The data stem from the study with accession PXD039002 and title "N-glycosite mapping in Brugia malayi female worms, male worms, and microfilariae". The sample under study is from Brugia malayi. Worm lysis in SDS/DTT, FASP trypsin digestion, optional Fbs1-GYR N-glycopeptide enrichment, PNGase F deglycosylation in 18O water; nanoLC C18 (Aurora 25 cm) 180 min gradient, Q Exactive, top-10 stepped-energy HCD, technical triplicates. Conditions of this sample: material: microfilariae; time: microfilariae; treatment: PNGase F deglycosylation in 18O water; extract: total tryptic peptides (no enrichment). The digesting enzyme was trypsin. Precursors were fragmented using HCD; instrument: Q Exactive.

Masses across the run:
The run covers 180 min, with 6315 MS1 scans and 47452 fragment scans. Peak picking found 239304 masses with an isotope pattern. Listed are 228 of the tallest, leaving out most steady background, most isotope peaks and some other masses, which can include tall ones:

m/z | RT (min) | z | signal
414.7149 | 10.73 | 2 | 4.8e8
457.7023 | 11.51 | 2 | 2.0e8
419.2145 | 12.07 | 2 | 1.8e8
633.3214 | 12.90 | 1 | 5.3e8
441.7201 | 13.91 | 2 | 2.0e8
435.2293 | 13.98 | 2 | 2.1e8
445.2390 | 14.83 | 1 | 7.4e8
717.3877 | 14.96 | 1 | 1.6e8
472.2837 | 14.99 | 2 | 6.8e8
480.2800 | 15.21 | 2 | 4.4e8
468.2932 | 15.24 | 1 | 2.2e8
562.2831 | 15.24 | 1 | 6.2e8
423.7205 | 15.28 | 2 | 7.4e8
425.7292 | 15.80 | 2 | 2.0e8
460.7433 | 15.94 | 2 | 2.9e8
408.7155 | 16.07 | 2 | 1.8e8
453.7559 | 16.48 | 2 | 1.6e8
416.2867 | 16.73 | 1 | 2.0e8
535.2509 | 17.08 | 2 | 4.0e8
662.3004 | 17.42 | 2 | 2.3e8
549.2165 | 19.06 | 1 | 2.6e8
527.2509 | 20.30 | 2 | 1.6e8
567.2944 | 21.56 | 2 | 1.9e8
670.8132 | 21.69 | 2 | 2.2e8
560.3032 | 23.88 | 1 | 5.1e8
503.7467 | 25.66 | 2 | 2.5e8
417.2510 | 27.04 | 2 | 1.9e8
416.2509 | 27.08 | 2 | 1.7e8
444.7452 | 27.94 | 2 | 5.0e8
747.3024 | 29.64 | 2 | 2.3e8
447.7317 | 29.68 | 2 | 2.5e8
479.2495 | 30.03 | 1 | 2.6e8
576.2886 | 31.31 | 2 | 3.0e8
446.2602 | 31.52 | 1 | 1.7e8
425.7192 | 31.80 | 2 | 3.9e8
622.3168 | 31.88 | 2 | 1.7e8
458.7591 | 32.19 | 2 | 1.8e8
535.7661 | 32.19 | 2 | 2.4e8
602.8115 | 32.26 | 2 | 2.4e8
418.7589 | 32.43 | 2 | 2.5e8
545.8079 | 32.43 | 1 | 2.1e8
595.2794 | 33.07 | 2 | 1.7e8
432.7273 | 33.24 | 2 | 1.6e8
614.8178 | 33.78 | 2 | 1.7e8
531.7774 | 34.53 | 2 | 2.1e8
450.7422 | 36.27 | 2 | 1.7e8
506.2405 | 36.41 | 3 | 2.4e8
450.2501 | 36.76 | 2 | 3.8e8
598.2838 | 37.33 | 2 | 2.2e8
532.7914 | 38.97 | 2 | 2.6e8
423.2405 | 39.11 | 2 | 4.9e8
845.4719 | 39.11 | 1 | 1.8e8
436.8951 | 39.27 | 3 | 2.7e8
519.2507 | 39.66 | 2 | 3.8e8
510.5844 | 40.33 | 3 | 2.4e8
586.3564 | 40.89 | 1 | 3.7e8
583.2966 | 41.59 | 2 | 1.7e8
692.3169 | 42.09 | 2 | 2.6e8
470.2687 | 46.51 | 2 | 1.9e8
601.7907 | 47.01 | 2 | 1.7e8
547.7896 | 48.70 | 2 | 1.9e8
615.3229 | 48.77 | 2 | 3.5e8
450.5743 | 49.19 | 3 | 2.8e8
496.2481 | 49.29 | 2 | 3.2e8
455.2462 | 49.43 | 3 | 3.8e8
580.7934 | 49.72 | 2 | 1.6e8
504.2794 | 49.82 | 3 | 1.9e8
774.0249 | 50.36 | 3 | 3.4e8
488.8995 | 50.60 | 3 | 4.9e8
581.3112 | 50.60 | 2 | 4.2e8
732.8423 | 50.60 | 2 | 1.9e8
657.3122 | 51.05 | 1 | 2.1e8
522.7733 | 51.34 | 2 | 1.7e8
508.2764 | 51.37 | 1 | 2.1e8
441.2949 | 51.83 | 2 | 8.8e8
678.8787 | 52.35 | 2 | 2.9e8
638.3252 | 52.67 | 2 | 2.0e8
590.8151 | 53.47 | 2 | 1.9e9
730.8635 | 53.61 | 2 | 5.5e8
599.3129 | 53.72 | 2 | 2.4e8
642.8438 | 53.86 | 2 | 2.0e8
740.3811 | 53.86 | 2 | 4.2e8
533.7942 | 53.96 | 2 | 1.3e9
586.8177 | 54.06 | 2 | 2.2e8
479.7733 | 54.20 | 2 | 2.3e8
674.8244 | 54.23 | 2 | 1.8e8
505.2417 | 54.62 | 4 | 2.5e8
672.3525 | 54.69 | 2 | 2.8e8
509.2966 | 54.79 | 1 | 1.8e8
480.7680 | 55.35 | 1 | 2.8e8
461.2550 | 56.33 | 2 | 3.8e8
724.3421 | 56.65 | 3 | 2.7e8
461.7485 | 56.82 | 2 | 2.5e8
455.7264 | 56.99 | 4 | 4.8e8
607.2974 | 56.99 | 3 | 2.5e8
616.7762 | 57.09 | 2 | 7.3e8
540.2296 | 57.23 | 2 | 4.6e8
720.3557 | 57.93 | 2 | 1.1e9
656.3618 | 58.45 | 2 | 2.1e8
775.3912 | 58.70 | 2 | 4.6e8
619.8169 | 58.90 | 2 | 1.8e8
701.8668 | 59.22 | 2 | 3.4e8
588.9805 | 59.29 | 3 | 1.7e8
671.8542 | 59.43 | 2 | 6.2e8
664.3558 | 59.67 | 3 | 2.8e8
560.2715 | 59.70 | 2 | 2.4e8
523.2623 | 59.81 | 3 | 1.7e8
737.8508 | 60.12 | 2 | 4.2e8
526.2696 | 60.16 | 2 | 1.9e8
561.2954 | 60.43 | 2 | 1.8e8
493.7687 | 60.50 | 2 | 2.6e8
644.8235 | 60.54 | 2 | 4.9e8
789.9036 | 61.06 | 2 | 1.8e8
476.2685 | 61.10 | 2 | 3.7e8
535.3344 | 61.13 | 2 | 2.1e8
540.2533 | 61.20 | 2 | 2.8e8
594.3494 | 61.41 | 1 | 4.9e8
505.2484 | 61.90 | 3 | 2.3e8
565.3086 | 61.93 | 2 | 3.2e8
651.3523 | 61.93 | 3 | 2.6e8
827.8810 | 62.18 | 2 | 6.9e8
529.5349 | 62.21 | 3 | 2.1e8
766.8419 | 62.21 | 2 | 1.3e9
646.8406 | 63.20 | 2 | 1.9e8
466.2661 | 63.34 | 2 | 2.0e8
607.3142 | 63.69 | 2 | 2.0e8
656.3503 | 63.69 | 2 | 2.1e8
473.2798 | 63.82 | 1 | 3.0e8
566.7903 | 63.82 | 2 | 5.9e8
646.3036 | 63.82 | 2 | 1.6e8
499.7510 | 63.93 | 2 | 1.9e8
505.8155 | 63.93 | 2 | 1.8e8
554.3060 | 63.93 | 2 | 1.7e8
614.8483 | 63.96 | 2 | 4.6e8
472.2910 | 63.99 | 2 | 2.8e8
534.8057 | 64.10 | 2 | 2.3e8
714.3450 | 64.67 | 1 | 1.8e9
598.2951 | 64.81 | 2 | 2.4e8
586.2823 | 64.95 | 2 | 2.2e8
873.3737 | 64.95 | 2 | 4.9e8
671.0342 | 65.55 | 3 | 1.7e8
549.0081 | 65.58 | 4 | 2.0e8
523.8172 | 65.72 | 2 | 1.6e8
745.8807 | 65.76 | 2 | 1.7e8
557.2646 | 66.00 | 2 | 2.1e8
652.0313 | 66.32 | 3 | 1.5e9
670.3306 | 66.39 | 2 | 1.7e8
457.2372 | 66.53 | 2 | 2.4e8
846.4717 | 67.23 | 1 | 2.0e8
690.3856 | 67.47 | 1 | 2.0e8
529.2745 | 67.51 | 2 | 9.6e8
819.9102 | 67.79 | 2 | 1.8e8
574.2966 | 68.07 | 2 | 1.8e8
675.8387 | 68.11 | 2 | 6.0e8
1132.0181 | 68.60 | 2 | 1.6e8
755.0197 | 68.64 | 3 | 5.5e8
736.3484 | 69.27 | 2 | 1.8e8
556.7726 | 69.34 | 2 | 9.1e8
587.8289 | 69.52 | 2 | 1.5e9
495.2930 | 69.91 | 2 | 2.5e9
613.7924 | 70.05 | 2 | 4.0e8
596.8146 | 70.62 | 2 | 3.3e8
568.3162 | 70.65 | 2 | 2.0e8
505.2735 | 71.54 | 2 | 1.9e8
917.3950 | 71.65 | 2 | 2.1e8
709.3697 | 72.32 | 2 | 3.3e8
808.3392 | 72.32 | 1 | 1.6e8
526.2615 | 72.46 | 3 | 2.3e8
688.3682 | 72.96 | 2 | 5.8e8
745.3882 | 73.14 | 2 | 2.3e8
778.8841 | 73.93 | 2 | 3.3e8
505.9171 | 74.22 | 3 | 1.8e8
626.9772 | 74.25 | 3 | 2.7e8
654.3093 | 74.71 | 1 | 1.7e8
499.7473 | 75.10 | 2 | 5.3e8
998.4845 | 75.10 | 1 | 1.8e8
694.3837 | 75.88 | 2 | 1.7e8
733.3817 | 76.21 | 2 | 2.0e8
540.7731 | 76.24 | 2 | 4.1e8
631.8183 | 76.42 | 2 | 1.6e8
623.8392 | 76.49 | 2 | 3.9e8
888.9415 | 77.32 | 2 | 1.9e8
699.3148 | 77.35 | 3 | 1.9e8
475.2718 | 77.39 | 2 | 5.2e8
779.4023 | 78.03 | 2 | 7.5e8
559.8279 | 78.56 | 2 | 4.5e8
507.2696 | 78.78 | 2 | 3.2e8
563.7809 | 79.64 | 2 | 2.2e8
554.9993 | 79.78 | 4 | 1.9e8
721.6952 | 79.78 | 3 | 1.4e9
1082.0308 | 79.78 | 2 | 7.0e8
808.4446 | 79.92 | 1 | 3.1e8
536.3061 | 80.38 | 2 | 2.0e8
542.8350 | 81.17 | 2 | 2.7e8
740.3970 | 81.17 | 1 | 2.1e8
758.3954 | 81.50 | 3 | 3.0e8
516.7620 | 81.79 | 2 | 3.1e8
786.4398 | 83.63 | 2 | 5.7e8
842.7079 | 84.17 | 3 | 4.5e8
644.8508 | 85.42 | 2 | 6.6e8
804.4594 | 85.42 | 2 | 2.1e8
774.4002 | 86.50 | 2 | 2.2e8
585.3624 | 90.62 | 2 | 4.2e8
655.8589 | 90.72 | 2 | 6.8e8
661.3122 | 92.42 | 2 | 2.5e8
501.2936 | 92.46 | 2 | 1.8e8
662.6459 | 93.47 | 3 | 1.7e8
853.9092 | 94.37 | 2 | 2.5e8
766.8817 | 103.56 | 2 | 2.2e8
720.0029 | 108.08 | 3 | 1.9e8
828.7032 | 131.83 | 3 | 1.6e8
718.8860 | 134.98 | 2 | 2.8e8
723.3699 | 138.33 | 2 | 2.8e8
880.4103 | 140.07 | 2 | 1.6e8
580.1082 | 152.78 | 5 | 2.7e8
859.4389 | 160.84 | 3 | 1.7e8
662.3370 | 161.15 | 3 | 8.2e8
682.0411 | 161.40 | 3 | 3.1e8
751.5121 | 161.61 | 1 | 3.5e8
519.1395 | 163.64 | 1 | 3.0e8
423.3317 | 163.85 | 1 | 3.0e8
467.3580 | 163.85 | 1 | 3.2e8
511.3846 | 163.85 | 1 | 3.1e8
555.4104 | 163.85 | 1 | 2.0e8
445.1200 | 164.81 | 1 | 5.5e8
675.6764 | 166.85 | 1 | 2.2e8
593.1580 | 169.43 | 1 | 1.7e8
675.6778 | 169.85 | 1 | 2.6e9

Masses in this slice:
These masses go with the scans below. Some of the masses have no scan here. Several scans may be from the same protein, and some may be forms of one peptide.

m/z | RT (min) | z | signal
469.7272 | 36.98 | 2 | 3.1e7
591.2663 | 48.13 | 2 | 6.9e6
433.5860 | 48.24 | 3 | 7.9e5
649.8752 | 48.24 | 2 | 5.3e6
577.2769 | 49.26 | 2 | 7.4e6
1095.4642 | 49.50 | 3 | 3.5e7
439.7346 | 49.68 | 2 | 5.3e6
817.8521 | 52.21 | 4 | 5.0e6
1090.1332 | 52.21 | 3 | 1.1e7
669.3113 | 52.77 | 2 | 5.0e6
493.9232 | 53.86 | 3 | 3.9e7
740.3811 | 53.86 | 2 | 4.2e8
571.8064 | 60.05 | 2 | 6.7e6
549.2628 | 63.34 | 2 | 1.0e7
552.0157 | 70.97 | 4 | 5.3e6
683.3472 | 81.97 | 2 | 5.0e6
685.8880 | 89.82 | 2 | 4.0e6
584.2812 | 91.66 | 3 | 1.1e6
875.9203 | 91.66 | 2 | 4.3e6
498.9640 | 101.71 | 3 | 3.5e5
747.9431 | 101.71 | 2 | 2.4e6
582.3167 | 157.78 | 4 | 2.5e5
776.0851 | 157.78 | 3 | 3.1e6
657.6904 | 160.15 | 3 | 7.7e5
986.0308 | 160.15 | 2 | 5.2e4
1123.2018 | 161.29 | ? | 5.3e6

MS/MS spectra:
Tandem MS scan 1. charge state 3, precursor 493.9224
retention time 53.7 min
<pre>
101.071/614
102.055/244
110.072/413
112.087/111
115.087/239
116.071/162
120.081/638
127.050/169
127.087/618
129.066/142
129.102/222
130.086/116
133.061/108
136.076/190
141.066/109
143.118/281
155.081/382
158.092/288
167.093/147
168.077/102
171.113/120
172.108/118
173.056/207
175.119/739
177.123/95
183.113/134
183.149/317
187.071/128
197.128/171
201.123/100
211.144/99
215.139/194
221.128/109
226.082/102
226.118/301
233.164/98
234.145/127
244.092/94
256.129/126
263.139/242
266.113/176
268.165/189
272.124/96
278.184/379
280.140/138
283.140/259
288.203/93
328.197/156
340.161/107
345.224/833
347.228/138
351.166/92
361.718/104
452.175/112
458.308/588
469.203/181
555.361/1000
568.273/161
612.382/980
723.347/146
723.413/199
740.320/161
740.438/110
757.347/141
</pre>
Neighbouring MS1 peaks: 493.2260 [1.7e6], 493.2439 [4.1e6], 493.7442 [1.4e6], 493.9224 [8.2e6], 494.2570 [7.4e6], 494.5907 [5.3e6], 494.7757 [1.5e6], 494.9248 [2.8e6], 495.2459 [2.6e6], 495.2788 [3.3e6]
First choice: GPQGEVGDQGPLGLR (prob. 99%)
Identified fragments:
175.119 y1
288.203 y2
345.224 y3
458.308 y4
555.361 y5
278.184 y5 2+
612.382 y6
740.438 y7
155.081 b2
283.140 b3
340.161 b4
469.203 b5
568.273 b6
740.320 b8
158.092 y1-NH3
328.197 y3-NH3
723.413 y7-NH3
266.113 b3-NH3
452.175 b5-NH3
127.087 a2
143.118 int LG-CO
171.113 int LG
173.056 int GD
183.149 int PL-CO
187.071 int GE
211.144 int PL
226.118 int PQ
244.092 int DQ
268.165 int GPL
272.124 int VGD
101.071 Imm-Q
102.055 Imm-E
112.087 Imm-R-NH3

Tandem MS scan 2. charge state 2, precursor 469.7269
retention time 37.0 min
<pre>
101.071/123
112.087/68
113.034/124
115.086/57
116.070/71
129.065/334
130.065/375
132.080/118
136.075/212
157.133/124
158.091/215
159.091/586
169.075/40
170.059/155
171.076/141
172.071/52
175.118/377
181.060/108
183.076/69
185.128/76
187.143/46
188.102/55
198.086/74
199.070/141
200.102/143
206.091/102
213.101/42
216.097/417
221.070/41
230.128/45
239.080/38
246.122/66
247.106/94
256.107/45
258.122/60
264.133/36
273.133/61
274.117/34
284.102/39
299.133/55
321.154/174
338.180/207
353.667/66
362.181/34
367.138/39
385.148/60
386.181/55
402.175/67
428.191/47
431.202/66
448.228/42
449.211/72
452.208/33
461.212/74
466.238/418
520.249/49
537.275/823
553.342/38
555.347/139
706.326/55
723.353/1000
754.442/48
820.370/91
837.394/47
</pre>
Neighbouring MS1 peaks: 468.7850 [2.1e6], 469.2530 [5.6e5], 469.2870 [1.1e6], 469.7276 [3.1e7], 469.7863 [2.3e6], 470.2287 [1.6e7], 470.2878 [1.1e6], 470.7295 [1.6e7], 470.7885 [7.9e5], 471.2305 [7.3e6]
First choice: not identified

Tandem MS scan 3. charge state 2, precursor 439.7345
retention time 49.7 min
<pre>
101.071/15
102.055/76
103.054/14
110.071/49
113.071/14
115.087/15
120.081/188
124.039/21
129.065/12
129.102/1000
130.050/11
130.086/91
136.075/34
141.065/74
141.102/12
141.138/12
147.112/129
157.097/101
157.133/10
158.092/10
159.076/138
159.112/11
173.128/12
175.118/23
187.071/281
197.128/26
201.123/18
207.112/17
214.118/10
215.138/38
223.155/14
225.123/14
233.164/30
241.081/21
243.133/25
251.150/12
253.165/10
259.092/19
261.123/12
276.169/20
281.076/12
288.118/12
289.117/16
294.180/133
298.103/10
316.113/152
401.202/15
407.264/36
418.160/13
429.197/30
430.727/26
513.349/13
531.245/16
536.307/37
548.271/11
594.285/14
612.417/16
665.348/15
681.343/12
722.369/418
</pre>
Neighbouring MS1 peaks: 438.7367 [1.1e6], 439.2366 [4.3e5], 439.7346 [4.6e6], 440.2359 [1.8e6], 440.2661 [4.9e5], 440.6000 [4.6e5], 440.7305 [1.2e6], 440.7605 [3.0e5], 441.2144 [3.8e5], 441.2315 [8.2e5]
First choice: GVGEELFK (prob. 99%)
Identified fragments:
147.112 y1
294.180 y2
407.264 y3
536.307 y4
665.348 y5
722.369 y6
157.097 b2
214.118 b3
130.086 y1-NH3
276.169 y2-H2O
129.102 a2
430.727 parent-H2O 2+
159.076 int GE-CO
187.071 int GE
215.138 int EL-CO
225.123 int EL-H2O
241.081 int EE-H2O
243.133 int EL
259.092 int EE
298.103 int GEE-H2O
316.113 int GEE
429.197 int GEEL
102.055 Imm-E
120.081 Imm-F

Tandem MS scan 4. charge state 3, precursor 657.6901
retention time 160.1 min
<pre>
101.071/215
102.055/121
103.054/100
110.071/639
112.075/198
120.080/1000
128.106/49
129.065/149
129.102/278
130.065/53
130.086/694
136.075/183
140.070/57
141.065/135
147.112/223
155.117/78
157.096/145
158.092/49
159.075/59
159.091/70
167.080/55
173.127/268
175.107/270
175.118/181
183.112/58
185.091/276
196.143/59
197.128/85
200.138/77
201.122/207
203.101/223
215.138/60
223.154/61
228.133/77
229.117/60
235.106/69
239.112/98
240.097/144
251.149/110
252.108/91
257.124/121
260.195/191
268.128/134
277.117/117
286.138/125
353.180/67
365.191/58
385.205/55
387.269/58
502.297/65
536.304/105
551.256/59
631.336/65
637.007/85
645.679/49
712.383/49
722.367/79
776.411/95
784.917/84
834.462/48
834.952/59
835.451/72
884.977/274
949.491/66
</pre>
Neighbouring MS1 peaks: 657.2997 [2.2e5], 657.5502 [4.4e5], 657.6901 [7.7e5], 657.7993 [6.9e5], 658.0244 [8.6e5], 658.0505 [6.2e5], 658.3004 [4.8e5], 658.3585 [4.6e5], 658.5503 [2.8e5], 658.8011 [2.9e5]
First choice: TTTVQQILHNIADFELK (prob. 99%)
Identified fragments:
147.112 y1
260.195 y2
536.304 y4
722.367 y6
835.451 y7
949.491 y8
784.917 y13 2+
884.977 y15 2+
203.101 b2
129.102 y1-H2O
130.086 y1-NH3
712.383 y12-NH3 2+
776.411 y13-NH3 2+
185.091 b2-H2O
286.138 b3-H2O
385.205 b4-H2O
175.107 a2
173.127 int TV-CO
183.112 int TV-H2O
200.138 int VQ-CO
201.122 int TV
223.154 int LH-CO
228.133 int VQ
251.149 int LH
252.108 int HN
257.124 int QQ
277.117 int FE
365.191 int LHN
101.071 Imm-Q
102.055 Imm-E
110.071 Imm-H
120.080 Imm-F

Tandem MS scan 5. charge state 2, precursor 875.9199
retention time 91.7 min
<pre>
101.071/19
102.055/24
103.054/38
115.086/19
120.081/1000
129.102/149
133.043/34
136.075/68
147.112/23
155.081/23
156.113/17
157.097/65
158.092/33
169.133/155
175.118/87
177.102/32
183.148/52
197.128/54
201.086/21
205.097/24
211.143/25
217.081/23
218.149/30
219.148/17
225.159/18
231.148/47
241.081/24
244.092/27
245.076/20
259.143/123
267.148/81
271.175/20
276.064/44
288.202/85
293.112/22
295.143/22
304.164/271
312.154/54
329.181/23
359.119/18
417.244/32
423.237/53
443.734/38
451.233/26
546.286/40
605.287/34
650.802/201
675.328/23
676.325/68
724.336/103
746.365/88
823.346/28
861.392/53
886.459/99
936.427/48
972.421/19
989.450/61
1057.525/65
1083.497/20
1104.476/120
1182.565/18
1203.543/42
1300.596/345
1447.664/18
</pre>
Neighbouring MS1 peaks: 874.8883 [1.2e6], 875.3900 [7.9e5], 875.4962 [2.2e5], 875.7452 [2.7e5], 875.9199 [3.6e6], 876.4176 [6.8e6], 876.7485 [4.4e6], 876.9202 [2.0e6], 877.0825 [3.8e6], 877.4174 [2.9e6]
First choice: GVFFPVDQDAEEELR (prob. 99%)
Identified fragments:
175.118 y1
288.202 y2
417.244 y3
546.286 y4
675.328 y5
746.365 y6
861.392 y7
989.450 y8
1104.476 y9
1203.543 y10
1300.596 y11
650.802 y11 2+
1447.664 y12
724.336 y12 2+
157.097 b2
304.164 b3
451.233 b4
158.092 y1-NH3
271.175 y2-NH3
972.421 y8-NH3
129.102 a2
423.237 a4
169.133 int PV-CO
197.128 int PV
201.086 int AE
244.092 int DQ
267.148 int FF-CO
295.143 int FF
312.154 int PVD
359.119 int DQD
101.071 Imm-Q
102.055 Imm-E
120.081 Imm-F
Another precursor seems to contribute: TGKDEEYIFVC[Carbamidomethyl]DIGNPLAGNSEAK, 3+, precursor 876.42. Ions: y1 147.112, y2 218.149, y6 605.287, y7 676.325, b7 823.346, y9 886.459, b8 936.427, y11 1057.525, b9 1083.497, b10 1182.565

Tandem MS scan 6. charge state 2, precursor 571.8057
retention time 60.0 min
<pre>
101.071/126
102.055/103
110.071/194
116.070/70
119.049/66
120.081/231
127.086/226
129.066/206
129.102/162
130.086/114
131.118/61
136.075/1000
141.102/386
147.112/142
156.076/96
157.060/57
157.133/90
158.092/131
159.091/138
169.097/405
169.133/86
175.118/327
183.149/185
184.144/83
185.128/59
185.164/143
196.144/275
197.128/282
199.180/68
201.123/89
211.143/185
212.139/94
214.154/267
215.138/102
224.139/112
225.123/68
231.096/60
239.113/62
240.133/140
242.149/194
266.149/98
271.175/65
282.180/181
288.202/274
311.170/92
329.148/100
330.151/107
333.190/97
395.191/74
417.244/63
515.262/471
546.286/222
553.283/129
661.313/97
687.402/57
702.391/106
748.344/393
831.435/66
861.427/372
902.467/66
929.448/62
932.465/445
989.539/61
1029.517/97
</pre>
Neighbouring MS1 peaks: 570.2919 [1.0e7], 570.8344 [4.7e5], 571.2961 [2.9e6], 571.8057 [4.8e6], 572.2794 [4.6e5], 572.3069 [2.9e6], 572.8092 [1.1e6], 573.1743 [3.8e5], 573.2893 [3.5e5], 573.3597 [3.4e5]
First choice: LPALSDEELR (prob. 99%)
Identified fragments:
175.118 y1
288.202 y2
417.244 y3
546.286 y4
661.313 y5
748.344 y6
861.427 y7
932.465 y8
1029.517 y9
515.262 y9 2+
211.143 b2
282.180 b3
158.092 y1-NH3
271.175 y2-NH3
183.149 a2
102.055 Imm-E

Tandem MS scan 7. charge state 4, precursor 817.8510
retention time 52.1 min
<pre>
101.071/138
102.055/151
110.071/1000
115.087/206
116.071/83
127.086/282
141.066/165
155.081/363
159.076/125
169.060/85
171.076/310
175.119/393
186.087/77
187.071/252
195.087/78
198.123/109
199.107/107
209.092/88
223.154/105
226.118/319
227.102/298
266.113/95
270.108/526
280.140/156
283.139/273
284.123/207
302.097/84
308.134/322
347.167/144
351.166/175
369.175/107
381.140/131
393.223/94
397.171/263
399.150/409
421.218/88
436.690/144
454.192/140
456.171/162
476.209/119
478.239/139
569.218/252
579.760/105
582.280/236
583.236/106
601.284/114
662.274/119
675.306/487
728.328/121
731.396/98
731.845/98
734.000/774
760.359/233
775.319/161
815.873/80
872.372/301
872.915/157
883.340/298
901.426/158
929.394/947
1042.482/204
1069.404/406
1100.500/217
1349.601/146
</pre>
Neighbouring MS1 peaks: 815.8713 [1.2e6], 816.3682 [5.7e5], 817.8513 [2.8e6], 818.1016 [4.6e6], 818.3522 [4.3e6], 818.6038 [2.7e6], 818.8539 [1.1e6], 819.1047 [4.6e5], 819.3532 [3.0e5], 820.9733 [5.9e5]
First choice: GEP[Oxidation]GPEGDQGEPGDEGPQGLP[Oxidation]GHIGPP[Oxidation]GEEGDR (prob. 50%); GEPGP[Oxidation]EGDQGEPGDEGPQGLP[Oxidation]GHIGPP[Oxidation]GEEGDR (prob. 25%)
Localization is not certain.
Identified fragments for the leading candidate:
175.119 y1
347.167 y3
476.209 y4
662.274 y6
775.319 y7
872.372 y8
436.690 y8 2+
929.394 y9
1042.482 y10
1349.601 y13
675.306 y13 2+
731.845 y14 2+
760.359 y15 2+
872.915 y17 2+
582.280 y17 3+
901.426 y18 2+
601.284 y18 3+
1100.500 y22 2+
734.000 y22 3+
187.071 b2
454.192 b5
583.236 b6
883.340 b9
1069.404 b11
815.873 y16-NH3 2+
169.060 b2-H2O
159.076 a2
127.086 int GP-CO
155.081 int GP
171.076 int P[Oxidation]G
186.087 int QG
195.087 int GH
198.123 int PQ-CO
199.107 int PE-CO
209.092 int PE-H2O
226.118 int PQ
227.102 int PE
266.113 int GPE-H2O
270.108 int PGD
283.139 int GPQ
284.123 int GPE
302.097 int EGD
308.134 int P[Oxidation]GH
397.171 int EP[Oxidation]GP
399.150 int PEGD
421.218 int LP[Oxidation]GH
456.171 int PGDEG
478.239 int P[Oxidation]GHIG
569.218 int P[Oxidation]GPEGD
101.071 Imm-Q
102.055 Imm-E
110.071 Imm-H

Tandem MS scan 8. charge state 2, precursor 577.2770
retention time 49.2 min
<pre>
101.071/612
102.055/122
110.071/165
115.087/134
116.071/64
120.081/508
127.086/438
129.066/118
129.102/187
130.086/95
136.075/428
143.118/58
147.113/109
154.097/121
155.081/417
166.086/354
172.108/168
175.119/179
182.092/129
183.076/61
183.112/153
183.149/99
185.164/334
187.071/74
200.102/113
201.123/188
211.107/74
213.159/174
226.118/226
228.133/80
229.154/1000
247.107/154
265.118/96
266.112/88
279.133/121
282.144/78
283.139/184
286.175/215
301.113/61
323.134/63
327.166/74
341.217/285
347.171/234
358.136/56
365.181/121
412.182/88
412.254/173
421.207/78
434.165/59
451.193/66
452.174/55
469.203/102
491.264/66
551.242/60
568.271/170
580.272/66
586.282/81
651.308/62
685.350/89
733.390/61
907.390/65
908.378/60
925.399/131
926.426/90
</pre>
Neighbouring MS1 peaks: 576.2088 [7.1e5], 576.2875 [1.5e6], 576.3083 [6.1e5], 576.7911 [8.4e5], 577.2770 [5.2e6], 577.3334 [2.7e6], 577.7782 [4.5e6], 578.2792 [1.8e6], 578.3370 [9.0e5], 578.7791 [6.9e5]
Compared with scan 1, this peptide measures about 326.21 Da lighter. The peaks in common include scan 1's b2, b3, b5 and b6. Moved by the same mass: that scan's y5 to 229.154 (y2 here), y6 to 286.175 (y3 here).
First choice: GPQGEVGDQGPL (prob. 99%)
Identified fragments:
229.154 y2
286.175 y3
586.282 y6
685.350 y7
155.081 b2
283.139 b3
469.203 b5
568.271 b6
925.399 b10
266.112 b3-NH3
323.134 b4-NH3
451.193 b5-H2O
452.174 b5-NH3
551.242 b6-NH3
907.390 b10-H2O
908.378 b10-NH3
127.086 a2
301.113 int GDQ
358.136 int GDQG
412.182 int PQGE
101.071 Imm-Q
102.055 Imm-E

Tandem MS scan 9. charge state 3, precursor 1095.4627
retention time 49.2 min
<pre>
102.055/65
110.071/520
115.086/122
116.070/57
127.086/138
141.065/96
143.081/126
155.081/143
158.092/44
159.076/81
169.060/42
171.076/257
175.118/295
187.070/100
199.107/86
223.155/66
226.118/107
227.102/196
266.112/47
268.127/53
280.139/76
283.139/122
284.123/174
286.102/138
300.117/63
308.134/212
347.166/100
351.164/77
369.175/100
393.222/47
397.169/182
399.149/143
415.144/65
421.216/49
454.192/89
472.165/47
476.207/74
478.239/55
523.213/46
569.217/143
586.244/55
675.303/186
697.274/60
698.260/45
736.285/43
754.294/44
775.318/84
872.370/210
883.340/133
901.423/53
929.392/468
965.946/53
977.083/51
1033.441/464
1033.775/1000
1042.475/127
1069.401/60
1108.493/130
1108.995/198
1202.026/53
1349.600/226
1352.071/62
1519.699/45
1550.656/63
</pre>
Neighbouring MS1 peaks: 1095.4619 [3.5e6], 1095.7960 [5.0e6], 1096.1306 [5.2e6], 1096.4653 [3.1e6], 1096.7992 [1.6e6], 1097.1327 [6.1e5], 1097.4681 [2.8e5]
First choice: GEP[Oxidation]GPEGDQGEP[Oxidation]GDEGPQGLP[Oxidation]GHIGPP[Oxidation]GEEGDR (prob. 65%); GEPGP[Oxidation]EGDQGEP[Oxidation]GDEGPQGLP[Oxidation]GHIGPP[Oxidation]GEEGDR (prob. 10%)
Localization is not certain.
Identified fragments for the leading candidate:
175.118 y1
347.166 y3
476.207 y4
775.318 y7
872.370 y8
929.392 y9
1042.475 y10
1349.600 y13
675.303 y13 2+
1519.699 y15
901.423 y18 2+
965.946 y19 2+
1108.493 y22 2+
1033.441 y31 3+
187.070 b2
300.117 b3
454.192 b5
883.340 b9
1069.401 b11
158.092 y1-NH3
169.060 b2-H2O
159.076 a2
266.112 int GPE-H2O
268.127 int P[Oxidation]GP
283.139 int GPQ
284.123 int GPE
286.102 int P[Oxidation]GD
308.134 int P[Oxidation]GH
397.169 int EP[Oxidation]GP
399.149 int PEGD
415.144 int EP[Oxidation]GD
421.216 int LP[Oxidation]GH
472.165 int P[Oxidation]GDEG
478.239 int P[Oxidation]GHIG
569.217 int P[Oxidation]GPEGD
102.055 Imm-E
110.071 Imm-H
1033.775 y31 3+ 13C
1108.995 y22 2+ 13C

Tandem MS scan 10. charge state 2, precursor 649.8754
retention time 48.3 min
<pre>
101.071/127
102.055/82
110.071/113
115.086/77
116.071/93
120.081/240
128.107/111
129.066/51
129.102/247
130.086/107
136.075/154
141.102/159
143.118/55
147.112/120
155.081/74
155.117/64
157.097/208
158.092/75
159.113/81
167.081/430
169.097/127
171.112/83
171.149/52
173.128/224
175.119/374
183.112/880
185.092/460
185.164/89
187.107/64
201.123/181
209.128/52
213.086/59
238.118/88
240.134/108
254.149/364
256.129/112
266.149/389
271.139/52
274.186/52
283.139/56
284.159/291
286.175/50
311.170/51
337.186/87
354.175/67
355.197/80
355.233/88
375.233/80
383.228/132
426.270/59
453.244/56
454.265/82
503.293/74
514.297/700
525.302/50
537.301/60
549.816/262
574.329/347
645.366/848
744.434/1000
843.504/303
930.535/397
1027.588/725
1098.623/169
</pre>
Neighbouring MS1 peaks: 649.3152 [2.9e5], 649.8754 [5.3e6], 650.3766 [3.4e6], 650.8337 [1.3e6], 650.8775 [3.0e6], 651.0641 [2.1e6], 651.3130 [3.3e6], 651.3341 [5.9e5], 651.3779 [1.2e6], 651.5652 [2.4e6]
First choice: VTAPSVVAAQTVR (prob. 99%)
Identified fragments:
175.119 y1
274.186 y2
375.233 y3
503.293 y4
574.329 y5
645.366 y6
744.434 y7
843.504 y8
930.535 y9
1027.588 y10
514.297 y10 2+
1098.623 y11
549.816 y11 2+
201.123 b2
158.092 y1-NH3
183.112 b2-H2O
254.149 b3-H2O
537.301 b6-H2O
173.128 a2
141.102 int AP-CO
143.118 int VA-CO
157.097 int PS-CO
159.113 int SV-CO
167.081 int PS-H2O
169.097 int AP
171.112 int VA
185.092 int PS
187.107 int SV
238.118 int APS-H2O
256.129 int APS
266.149 int PSV-H2O
271.139 int AAQ
284.159 int PSV
286.175 int SVV
355.197 int APSV
383.228 int PSVV
454.265 int PSVVA
525.302 int PSVVAA
101.071 Imm-Q

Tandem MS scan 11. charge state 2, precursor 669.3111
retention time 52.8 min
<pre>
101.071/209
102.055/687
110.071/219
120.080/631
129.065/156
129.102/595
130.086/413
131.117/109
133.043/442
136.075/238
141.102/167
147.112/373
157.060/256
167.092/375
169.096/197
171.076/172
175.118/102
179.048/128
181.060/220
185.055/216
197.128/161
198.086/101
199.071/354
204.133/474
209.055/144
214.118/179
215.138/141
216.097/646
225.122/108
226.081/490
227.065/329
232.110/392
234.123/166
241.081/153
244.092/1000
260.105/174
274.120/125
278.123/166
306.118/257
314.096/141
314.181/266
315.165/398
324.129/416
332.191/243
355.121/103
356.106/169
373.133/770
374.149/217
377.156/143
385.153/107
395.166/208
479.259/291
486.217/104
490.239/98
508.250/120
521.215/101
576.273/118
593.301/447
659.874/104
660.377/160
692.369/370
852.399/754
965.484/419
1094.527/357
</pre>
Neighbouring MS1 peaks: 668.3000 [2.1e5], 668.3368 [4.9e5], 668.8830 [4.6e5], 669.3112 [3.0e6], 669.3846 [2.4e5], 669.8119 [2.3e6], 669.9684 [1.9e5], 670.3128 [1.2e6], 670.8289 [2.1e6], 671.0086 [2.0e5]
First choice: NEELC[Carbamidomethyl]VNFQGK (prob. 99%)
Identified fragments:
147.112 y1
204.133 y2
332.191 y3
479.259 y4
593.301 y5
692.369 y6
852.399 y7
965.484 y8
1094.527 y9
244.092 b2
373.133 b3
486.217 b4
129.102 y1-H2O
130.086 y1-NH3
314.181 y3-H2O
315.165 y3-NH3
576.273 y5-NH3
226.081 b2-H2O
227.065 b2-NH3
355.121 b3-H2O
356.106 b3-NH3
216.097 a2
214.118 int VN
232.110 int C[Carbamidomethyl]V-CO
260.105 int C[Carbamidomethyl]V
274.120 int LC[Carbamidomethyl]
374.149 int C[Carbamidomethyl]VN
521.215 int C[Carbamidomethyl]VNF
101.071 Imm-Q
102.055 Imm-E
120.080 Imm-F
133.043 Imm-C(cam)

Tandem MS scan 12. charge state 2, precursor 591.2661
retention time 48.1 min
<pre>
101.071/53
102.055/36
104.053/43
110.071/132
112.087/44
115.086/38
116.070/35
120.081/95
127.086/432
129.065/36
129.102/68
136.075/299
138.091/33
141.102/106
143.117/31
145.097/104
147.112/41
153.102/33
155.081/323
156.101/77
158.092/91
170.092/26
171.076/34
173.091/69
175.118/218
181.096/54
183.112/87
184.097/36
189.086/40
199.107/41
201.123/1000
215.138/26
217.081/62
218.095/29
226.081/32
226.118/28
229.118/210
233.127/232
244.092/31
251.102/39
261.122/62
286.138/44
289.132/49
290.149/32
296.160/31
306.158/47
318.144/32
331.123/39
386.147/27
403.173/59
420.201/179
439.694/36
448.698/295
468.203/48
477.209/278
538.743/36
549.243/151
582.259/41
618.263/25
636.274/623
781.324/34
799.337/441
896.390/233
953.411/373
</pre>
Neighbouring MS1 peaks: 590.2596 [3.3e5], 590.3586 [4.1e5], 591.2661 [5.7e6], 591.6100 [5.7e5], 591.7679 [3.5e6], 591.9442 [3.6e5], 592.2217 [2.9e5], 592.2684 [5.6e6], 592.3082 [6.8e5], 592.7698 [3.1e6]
First choice: unknown

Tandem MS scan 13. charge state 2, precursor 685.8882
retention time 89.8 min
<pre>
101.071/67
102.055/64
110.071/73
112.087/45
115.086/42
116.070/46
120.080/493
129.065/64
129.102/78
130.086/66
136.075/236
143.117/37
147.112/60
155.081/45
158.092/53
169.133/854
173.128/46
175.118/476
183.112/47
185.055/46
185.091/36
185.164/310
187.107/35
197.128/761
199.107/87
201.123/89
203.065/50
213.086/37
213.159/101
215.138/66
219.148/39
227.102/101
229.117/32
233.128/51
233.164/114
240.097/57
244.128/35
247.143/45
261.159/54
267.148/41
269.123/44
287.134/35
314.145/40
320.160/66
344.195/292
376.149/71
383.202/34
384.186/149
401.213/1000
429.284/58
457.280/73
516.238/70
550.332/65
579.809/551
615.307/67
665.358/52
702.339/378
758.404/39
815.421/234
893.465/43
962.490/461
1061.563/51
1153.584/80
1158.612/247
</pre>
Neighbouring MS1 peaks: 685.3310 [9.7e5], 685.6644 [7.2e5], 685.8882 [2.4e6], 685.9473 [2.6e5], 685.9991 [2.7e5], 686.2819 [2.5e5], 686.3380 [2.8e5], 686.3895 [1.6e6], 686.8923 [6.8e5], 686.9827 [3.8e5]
First choice: VIPVFISVDPER (prob. 99%)
Identified fragments:
175.118 y1
401.213 y3
516.238 y4
615.307 y5
702.339 y6
815.421 y7
962.490 y8
1061.563 y9
1158.612 y10
579.809 y10 2+
213.159 b2
158.092 y1-NH3
287.134 y2-NH3
383.202 y3-H2O
384.186 y3-NH3
185.164 a2
169.133 int PV-CO
173.128 int IS-CO
183.112 int IS-H2O
185.091 int DP-CO
187.107 int SV
197.128 int PV
199.107 int PE-CO
201.123 int IS
213.086 int DP
219.148 int VF-CO
227.102 int PE
233.164 int FI-CO
247.143 int VF
261.159 int FI
344.195 int PVF
457.280 int IPVF
102.055 Imm-E
112.087 Imm-R-NH3
120.080 Imm-F

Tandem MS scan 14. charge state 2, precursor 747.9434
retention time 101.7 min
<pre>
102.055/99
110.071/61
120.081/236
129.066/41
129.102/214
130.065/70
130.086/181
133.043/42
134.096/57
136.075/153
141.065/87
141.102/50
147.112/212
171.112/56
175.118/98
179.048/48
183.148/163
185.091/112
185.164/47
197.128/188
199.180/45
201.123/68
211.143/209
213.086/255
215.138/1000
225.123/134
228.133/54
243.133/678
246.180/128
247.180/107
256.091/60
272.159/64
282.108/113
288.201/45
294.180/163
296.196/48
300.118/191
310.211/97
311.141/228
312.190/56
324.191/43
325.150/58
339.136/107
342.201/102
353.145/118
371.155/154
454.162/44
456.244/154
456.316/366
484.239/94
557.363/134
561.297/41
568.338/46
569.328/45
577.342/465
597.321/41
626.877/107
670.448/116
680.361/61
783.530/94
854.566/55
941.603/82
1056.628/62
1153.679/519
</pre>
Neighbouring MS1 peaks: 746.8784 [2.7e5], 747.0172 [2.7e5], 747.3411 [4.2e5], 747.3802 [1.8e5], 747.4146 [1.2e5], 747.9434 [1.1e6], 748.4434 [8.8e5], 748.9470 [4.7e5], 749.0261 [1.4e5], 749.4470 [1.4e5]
First choice: ELVPDSALLTPLVK (prob. 99%)
Identified fragments:
147.112 y1
246.180 y2
456.316 y4
557.363 y5
670.448 y6
783.530 y7
854.566 y8
941.603 y9
1056.628 y10
1153.679 y11
577.342 y11 2+
626.877 y12 2+
243.133 b2
342.201 b3
129.102 y1-H2O
130.086 y1-NH3
568.338 y11-H2O 2+
225.123 b2-H2O
324.191 b3-H2O
102.055 a1
215.138 a2
183.148 int PL-CO
185.091 int PD-CO
197.128 int VP
211.143 int PL
213.086 int PD
272.159 int SAL
282.108 int PDS-H2O
294.180 int LTP-H2O
300.118 int PDS
310.211 int LVP
312.190 int LTP
371.155 int PDSA
484.239 int PDSAL
597.321 int PDSALL

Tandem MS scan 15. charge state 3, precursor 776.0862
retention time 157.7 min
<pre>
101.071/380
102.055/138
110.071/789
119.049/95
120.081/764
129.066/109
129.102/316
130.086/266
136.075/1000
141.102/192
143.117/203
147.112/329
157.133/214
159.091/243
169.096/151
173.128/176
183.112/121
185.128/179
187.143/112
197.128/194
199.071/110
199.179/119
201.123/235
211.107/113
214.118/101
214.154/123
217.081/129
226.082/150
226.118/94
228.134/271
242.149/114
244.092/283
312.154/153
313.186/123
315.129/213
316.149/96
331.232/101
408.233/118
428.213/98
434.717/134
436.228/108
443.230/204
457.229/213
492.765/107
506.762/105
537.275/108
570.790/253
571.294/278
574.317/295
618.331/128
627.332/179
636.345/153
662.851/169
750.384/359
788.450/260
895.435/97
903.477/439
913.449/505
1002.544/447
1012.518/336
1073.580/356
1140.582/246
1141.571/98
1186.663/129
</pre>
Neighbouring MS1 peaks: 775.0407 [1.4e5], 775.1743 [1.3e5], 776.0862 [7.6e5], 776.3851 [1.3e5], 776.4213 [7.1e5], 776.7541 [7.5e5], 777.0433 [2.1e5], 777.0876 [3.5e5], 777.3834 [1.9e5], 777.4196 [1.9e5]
First choice: LANHTVNYVQLAVDTLNEAIK (prob. 99%)
Identified fragments:
147.112 y1
331.232 y3
574.317 y5
788.450 y7
903.477 y8
1002.544 y9
1073.580 y10
1186.663 y11
185.128 b2
436.228 b4
537.275 b5
636.345 b6
750.384 b7
913.449 b8
457.229 b8 2+
1012.518 b9
506.762 b9 2+
1140.582 b10
570.790 b10 2+
627.332 b11 2+
662.851 b12 2+
129.102 y1-H2O
130.086 y1-NH3
443.230 y8-H2O 2+
492.765 y9-H2O 2+
618.331 b6-H2O
895.435 b8-H2O
157.133 a2
408.233 a4
173.128 int TV-CO
183.112 int TV-H2O
199.071 int DT-H2O
201.123 int TV
214.118 int VN
214.154 int QL-CO
217.081 int DT
226.082 int NE-H2O
228.134 int VQ
242.149 int QL
244.092 int NE
313.186 int QLA
315.129 int NEA
316.149 int VDT
428.213 int LNEA
101.071 Imm-Q
102.055 Imm-E
110.071 Imm-H
136.075 Imm-Y
571.294 b10 2+ 13C

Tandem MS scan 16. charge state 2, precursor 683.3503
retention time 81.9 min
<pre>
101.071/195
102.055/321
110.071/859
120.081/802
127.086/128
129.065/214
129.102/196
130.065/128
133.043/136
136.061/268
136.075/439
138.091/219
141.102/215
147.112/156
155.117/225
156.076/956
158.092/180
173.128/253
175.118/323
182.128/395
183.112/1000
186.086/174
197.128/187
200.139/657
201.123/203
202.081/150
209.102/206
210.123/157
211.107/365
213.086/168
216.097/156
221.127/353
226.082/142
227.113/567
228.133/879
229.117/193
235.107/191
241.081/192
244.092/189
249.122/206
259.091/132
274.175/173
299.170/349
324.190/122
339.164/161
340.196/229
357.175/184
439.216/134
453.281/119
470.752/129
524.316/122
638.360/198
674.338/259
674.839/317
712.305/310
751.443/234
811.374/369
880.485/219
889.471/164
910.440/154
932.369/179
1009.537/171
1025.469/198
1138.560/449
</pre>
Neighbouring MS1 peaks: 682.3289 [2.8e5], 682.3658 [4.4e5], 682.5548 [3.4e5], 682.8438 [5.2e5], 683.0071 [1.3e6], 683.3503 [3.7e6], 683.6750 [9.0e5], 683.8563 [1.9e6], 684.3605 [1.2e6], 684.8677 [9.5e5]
First choice: QVLDVVTEC[Carbamidomethyl]FR (prob. 90%)
Identified fragments:
175.118 y1
712.305 y5
811.374 y6
910.440 y7
1025.469 y8
1138.560 y9
228.133 b2
158.092 y1-NH3
210.123 b2-H2O
211.107 b2-NH3
324.190 b3-NH3
439.216 b4-NH3
101.071 a1
200.139 a2
674.338 parent-H2O 2+
102.055 Imm-E
120.081 Imm-F
133.043 Imm-C(cam)
674.839 parent-H2O 2+ 13C

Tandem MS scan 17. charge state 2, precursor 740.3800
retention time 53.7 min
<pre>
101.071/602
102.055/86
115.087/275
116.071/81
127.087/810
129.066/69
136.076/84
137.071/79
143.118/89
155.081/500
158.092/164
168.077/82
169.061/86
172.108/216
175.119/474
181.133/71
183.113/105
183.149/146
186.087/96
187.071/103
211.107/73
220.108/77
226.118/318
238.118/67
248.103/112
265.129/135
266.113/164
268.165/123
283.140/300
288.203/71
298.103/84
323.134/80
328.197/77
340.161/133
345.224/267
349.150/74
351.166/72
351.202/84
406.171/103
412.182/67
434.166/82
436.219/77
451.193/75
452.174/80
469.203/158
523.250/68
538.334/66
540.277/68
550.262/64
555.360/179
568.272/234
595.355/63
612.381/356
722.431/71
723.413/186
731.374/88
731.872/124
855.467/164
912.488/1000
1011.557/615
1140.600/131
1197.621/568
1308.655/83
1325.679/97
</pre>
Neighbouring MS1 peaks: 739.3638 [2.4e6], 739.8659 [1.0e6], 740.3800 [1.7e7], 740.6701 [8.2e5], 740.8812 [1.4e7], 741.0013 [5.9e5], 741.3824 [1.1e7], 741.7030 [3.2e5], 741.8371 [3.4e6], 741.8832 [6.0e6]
The same neutral mass as scan 1, at another charge and at about the same time. The peaks in common include that scan's b4, b5, b6, y1, y2, y3, y5 and y6.
First choice: GPQGEVGDQGPLGLR (prob. 99%)
Identified fragments:
175.119 y1
288.203 y2
345.224 y3
555.360 y5
612.381 y6
855.467 y8
912.488 y9
1011.557 y10
1140.600 y11
1197.621 y12
1325.679 y13
155.081 b2
283.140 b3
340.161 b4
469.203 b5
568.272 b6
158.092 y1-NH3
328.197 y3-NH3
538.334 y5-NH3
595.355 y6-NH3
723.413 y7-NH3
1308.655 y13-NH3
137.071 b2-H2O
265.129 b3-H2O
266.113 b3-NH3
323.134 b4-NH3
451.193 b5-H2O
452.174 b5-NH3
550.262 b6-H2O
127.087 a2
540.277 a6
731.374 parent-H2O 2+
731.872 parent-NH3 2+
169.061 int GE-H2O
186.087 int QG
187.071 int GE
226.118 int PQ
268.165 int GPL
412.182 int PQGE
101.071 Imm-Q
102.055 Imm-E

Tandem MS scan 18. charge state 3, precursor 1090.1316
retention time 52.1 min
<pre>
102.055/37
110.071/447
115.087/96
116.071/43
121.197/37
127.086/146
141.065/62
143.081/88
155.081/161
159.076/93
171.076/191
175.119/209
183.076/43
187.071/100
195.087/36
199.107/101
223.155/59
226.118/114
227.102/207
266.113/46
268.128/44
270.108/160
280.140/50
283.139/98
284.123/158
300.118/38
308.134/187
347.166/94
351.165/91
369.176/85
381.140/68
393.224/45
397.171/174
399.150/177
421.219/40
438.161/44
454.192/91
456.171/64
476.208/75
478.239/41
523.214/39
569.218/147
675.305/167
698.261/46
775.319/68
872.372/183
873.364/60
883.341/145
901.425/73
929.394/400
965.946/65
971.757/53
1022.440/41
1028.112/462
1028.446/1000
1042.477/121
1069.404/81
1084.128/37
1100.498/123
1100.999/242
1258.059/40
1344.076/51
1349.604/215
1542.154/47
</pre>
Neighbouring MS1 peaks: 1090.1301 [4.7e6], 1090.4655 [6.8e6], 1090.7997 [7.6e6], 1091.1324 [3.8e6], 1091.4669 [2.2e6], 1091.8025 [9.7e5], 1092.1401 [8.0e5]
First choice: GEP[Oxidation]GPEGDQGEPGDEGPQGLP[Oxidation]GHIGPP[Oxidation]GEEGDR (prob. 35%); GEPGP[Oxidation]EGDQGEPGDEGPQGLP[Oxidation]GHIGPP[Oxidation]GEEGDR (prob. 5%)
Localization is not certain.
Identified fragments for the leading candidate:
175.119 y1
347.166 y3
476.208 y4
775.319 y7
872.372 y8
929.394 y9
1042.477 y10
1349.604 y13
675.305 y13 2+
901.425 y18 2+
965.946 y19 2+
1100.498 y22 2+
1028.112 y31 3+
187.071 b2
300.118 b3
454.192 b5
883.341 b9
1069.404 b11
159.076 a2
1084.128 parent-H2O 3+
266.113 int GPE-H2O
268.128 int P[Oxidation]GP
270.108 int PGD
283.139 int GPQ
284.123 int GPE
308.134 int P[Oxidation]GH
397.171 int EP[Oxidation]GP
399.150 int PEGD
421.219 int LP[Oxidation]GH
456.171 int PGDEG
478.239 int P[Oxidation]GHIG
569.218 int P[Oxidation]GPEGD
102.055 Imm-E
110.071 Imm-H
1028.446 y31 3+ 13C
1100.999 y22 2+ 13C

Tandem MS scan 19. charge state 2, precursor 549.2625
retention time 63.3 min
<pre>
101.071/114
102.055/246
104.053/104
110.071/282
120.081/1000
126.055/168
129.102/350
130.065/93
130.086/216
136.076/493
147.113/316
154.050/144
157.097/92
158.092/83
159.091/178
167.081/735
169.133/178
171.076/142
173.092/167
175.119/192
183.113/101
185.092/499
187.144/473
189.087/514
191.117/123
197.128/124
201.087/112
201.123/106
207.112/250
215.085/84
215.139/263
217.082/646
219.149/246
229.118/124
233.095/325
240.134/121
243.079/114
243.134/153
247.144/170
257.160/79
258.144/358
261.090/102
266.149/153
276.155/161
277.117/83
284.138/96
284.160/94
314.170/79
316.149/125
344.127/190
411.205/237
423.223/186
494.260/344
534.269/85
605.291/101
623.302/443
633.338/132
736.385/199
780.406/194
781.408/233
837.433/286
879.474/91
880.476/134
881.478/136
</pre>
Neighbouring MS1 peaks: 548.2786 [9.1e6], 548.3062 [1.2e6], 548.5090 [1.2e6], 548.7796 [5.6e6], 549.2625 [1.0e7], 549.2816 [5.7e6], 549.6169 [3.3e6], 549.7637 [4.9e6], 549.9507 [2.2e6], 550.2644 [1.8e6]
First choice: EMTLEAFEK (prob. 99%)
Identified fragments:
147.113 y1
276.155 y2
423.223 y3
494.260 y4
623.302 y5
736.385 y6
837.433 y7
261.090 b2
129.102 y1-H2O
130.086 y1-NH3
258.144 y2-H2O
605.291 y5-H2O
243.079 b2-H2O
344.127 b3-H2O
102.055 a1
233.095 a2
314.170 int LEA
104.053 Imm-M
120.081 Imm-F
Another precursor seems to contribute: SEVFVEMVR, 2+, precursor 548.28. Ions: y1 175.119, b2 217.082, b3 316.149, y4 534.269, y5 633.338, y6 780.406, y7 879.474

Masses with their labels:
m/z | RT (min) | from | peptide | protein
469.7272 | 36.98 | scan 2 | no label | -
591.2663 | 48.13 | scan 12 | no label | -
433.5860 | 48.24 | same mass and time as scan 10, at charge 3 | VTAPSVVAAQTVR | bma-twf-2
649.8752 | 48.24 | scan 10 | VTAPSVVAAQTVR | bma-twf-2
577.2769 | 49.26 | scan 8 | GPQGEVGDQGPL | Bm10491 (A0A0J9YC92)
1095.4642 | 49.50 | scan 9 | GEP[Oxidation]GPEGDQGEP[Oxidation]GDEGPQGLP[Oxidation]GHIGPP[Oxidation]GEEGDR (uncertain) | Bm10491 (A0A0J9YC92), if the peptide is right
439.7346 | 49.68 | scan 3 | GVGEELFK | Bm10182, isoform a (A0A1I9G841)
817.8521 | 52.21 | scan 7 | GEP[Oxidation]GPEGDQGEPGDEGPQGLP[Oxidation]GHIGPP[Oxidation]GEEGDR (only a guess) | Bm10491 (A0A0J9YC92), if the peptide is right
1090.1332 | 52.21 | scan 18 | GEP[Oxidation]GPEGDQGEPGDEGPQGLP[Oxidation]GHIGPP[Oxidation]GEEGDR (only a guess) | Bm10491 (A0A0J9YC92), if the peptide is right
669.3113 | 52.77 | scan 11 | NEELC[Carbamidomethyl]VNFQGK | bma-twf-2
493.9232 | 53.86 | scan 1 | GPQGEVGDQGPLGLR | Bm10491 (A0A0J9YC92)
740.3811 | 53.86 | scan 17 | GPQGEVGDQGPLGLR | Bm10491 (A0A0J9YC92)
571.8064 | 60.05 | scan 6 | LPALSDEELR | bma-lem-2
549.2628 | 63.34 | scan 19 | EMTLEAFEK | bma-twf-2
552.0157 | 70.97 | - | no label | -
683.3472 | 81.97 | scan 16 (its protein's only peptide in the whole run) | QVLDVVTEC[Carbamidomethyl]FR | Bma-hars-1 (rests on one peptide)
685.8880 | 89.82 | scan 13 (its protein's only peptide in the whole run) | VIPVFISVDPER | bma-sco-1 (rests on one peptide)
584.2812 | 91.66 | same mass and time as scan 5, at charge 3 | GVFFPVDQDAEEELR | bma-twf-2
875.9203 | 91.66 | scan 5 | GVFFPVDQDAEEELR | bma-twf-2
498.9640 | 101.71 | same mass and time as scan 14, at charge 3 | ELVPDSALLTPLVK | Bm7395 (A0A0H5S5E7)
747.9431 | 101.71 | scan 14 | ELVPDSALLTPLVK | Bm7395 (A0A0H5S5E7)
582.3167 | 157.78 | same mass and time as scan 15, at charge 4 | LANHTVNYVQLAVDTLNEAIK | bma-twf-2
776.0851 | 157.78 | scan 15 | LANHTVNYVQLAVDTLNEAIK | bma-twf-2
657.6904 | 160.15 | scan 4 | TTTVQQILHNIADFELK | Bm10182, isoform a (A0A1I9G841)
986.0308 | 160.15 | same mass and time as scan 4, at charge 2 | TTTVQQILHNIADFELK | Bm10182, isoform a (A0A1I9G841)
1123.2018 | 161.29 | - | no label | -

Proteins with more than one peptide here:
- Scans 1, 8 and 17: 2 peptides of Bm10491 (Bm10491, A0A0J9YC92). These scans cover residues 81-95 of its 101 residues. Scans 7, 9 and 18 may belong here too.
- Scans 3 and 4: 2 peptides of Bm10182, isoform a (Bm10182, A0A1I9G841). These scans cover residues 98-105 and 272-288 of its 781 residues.
- Scans 5, 10, 11, 15 and 19: 5 peptides of Twinfilin (bma-twf-2, A0A0K0JCE5). These scans cover residues 34-44, 124-132, 159-186 and 188-208 of its 338 residues.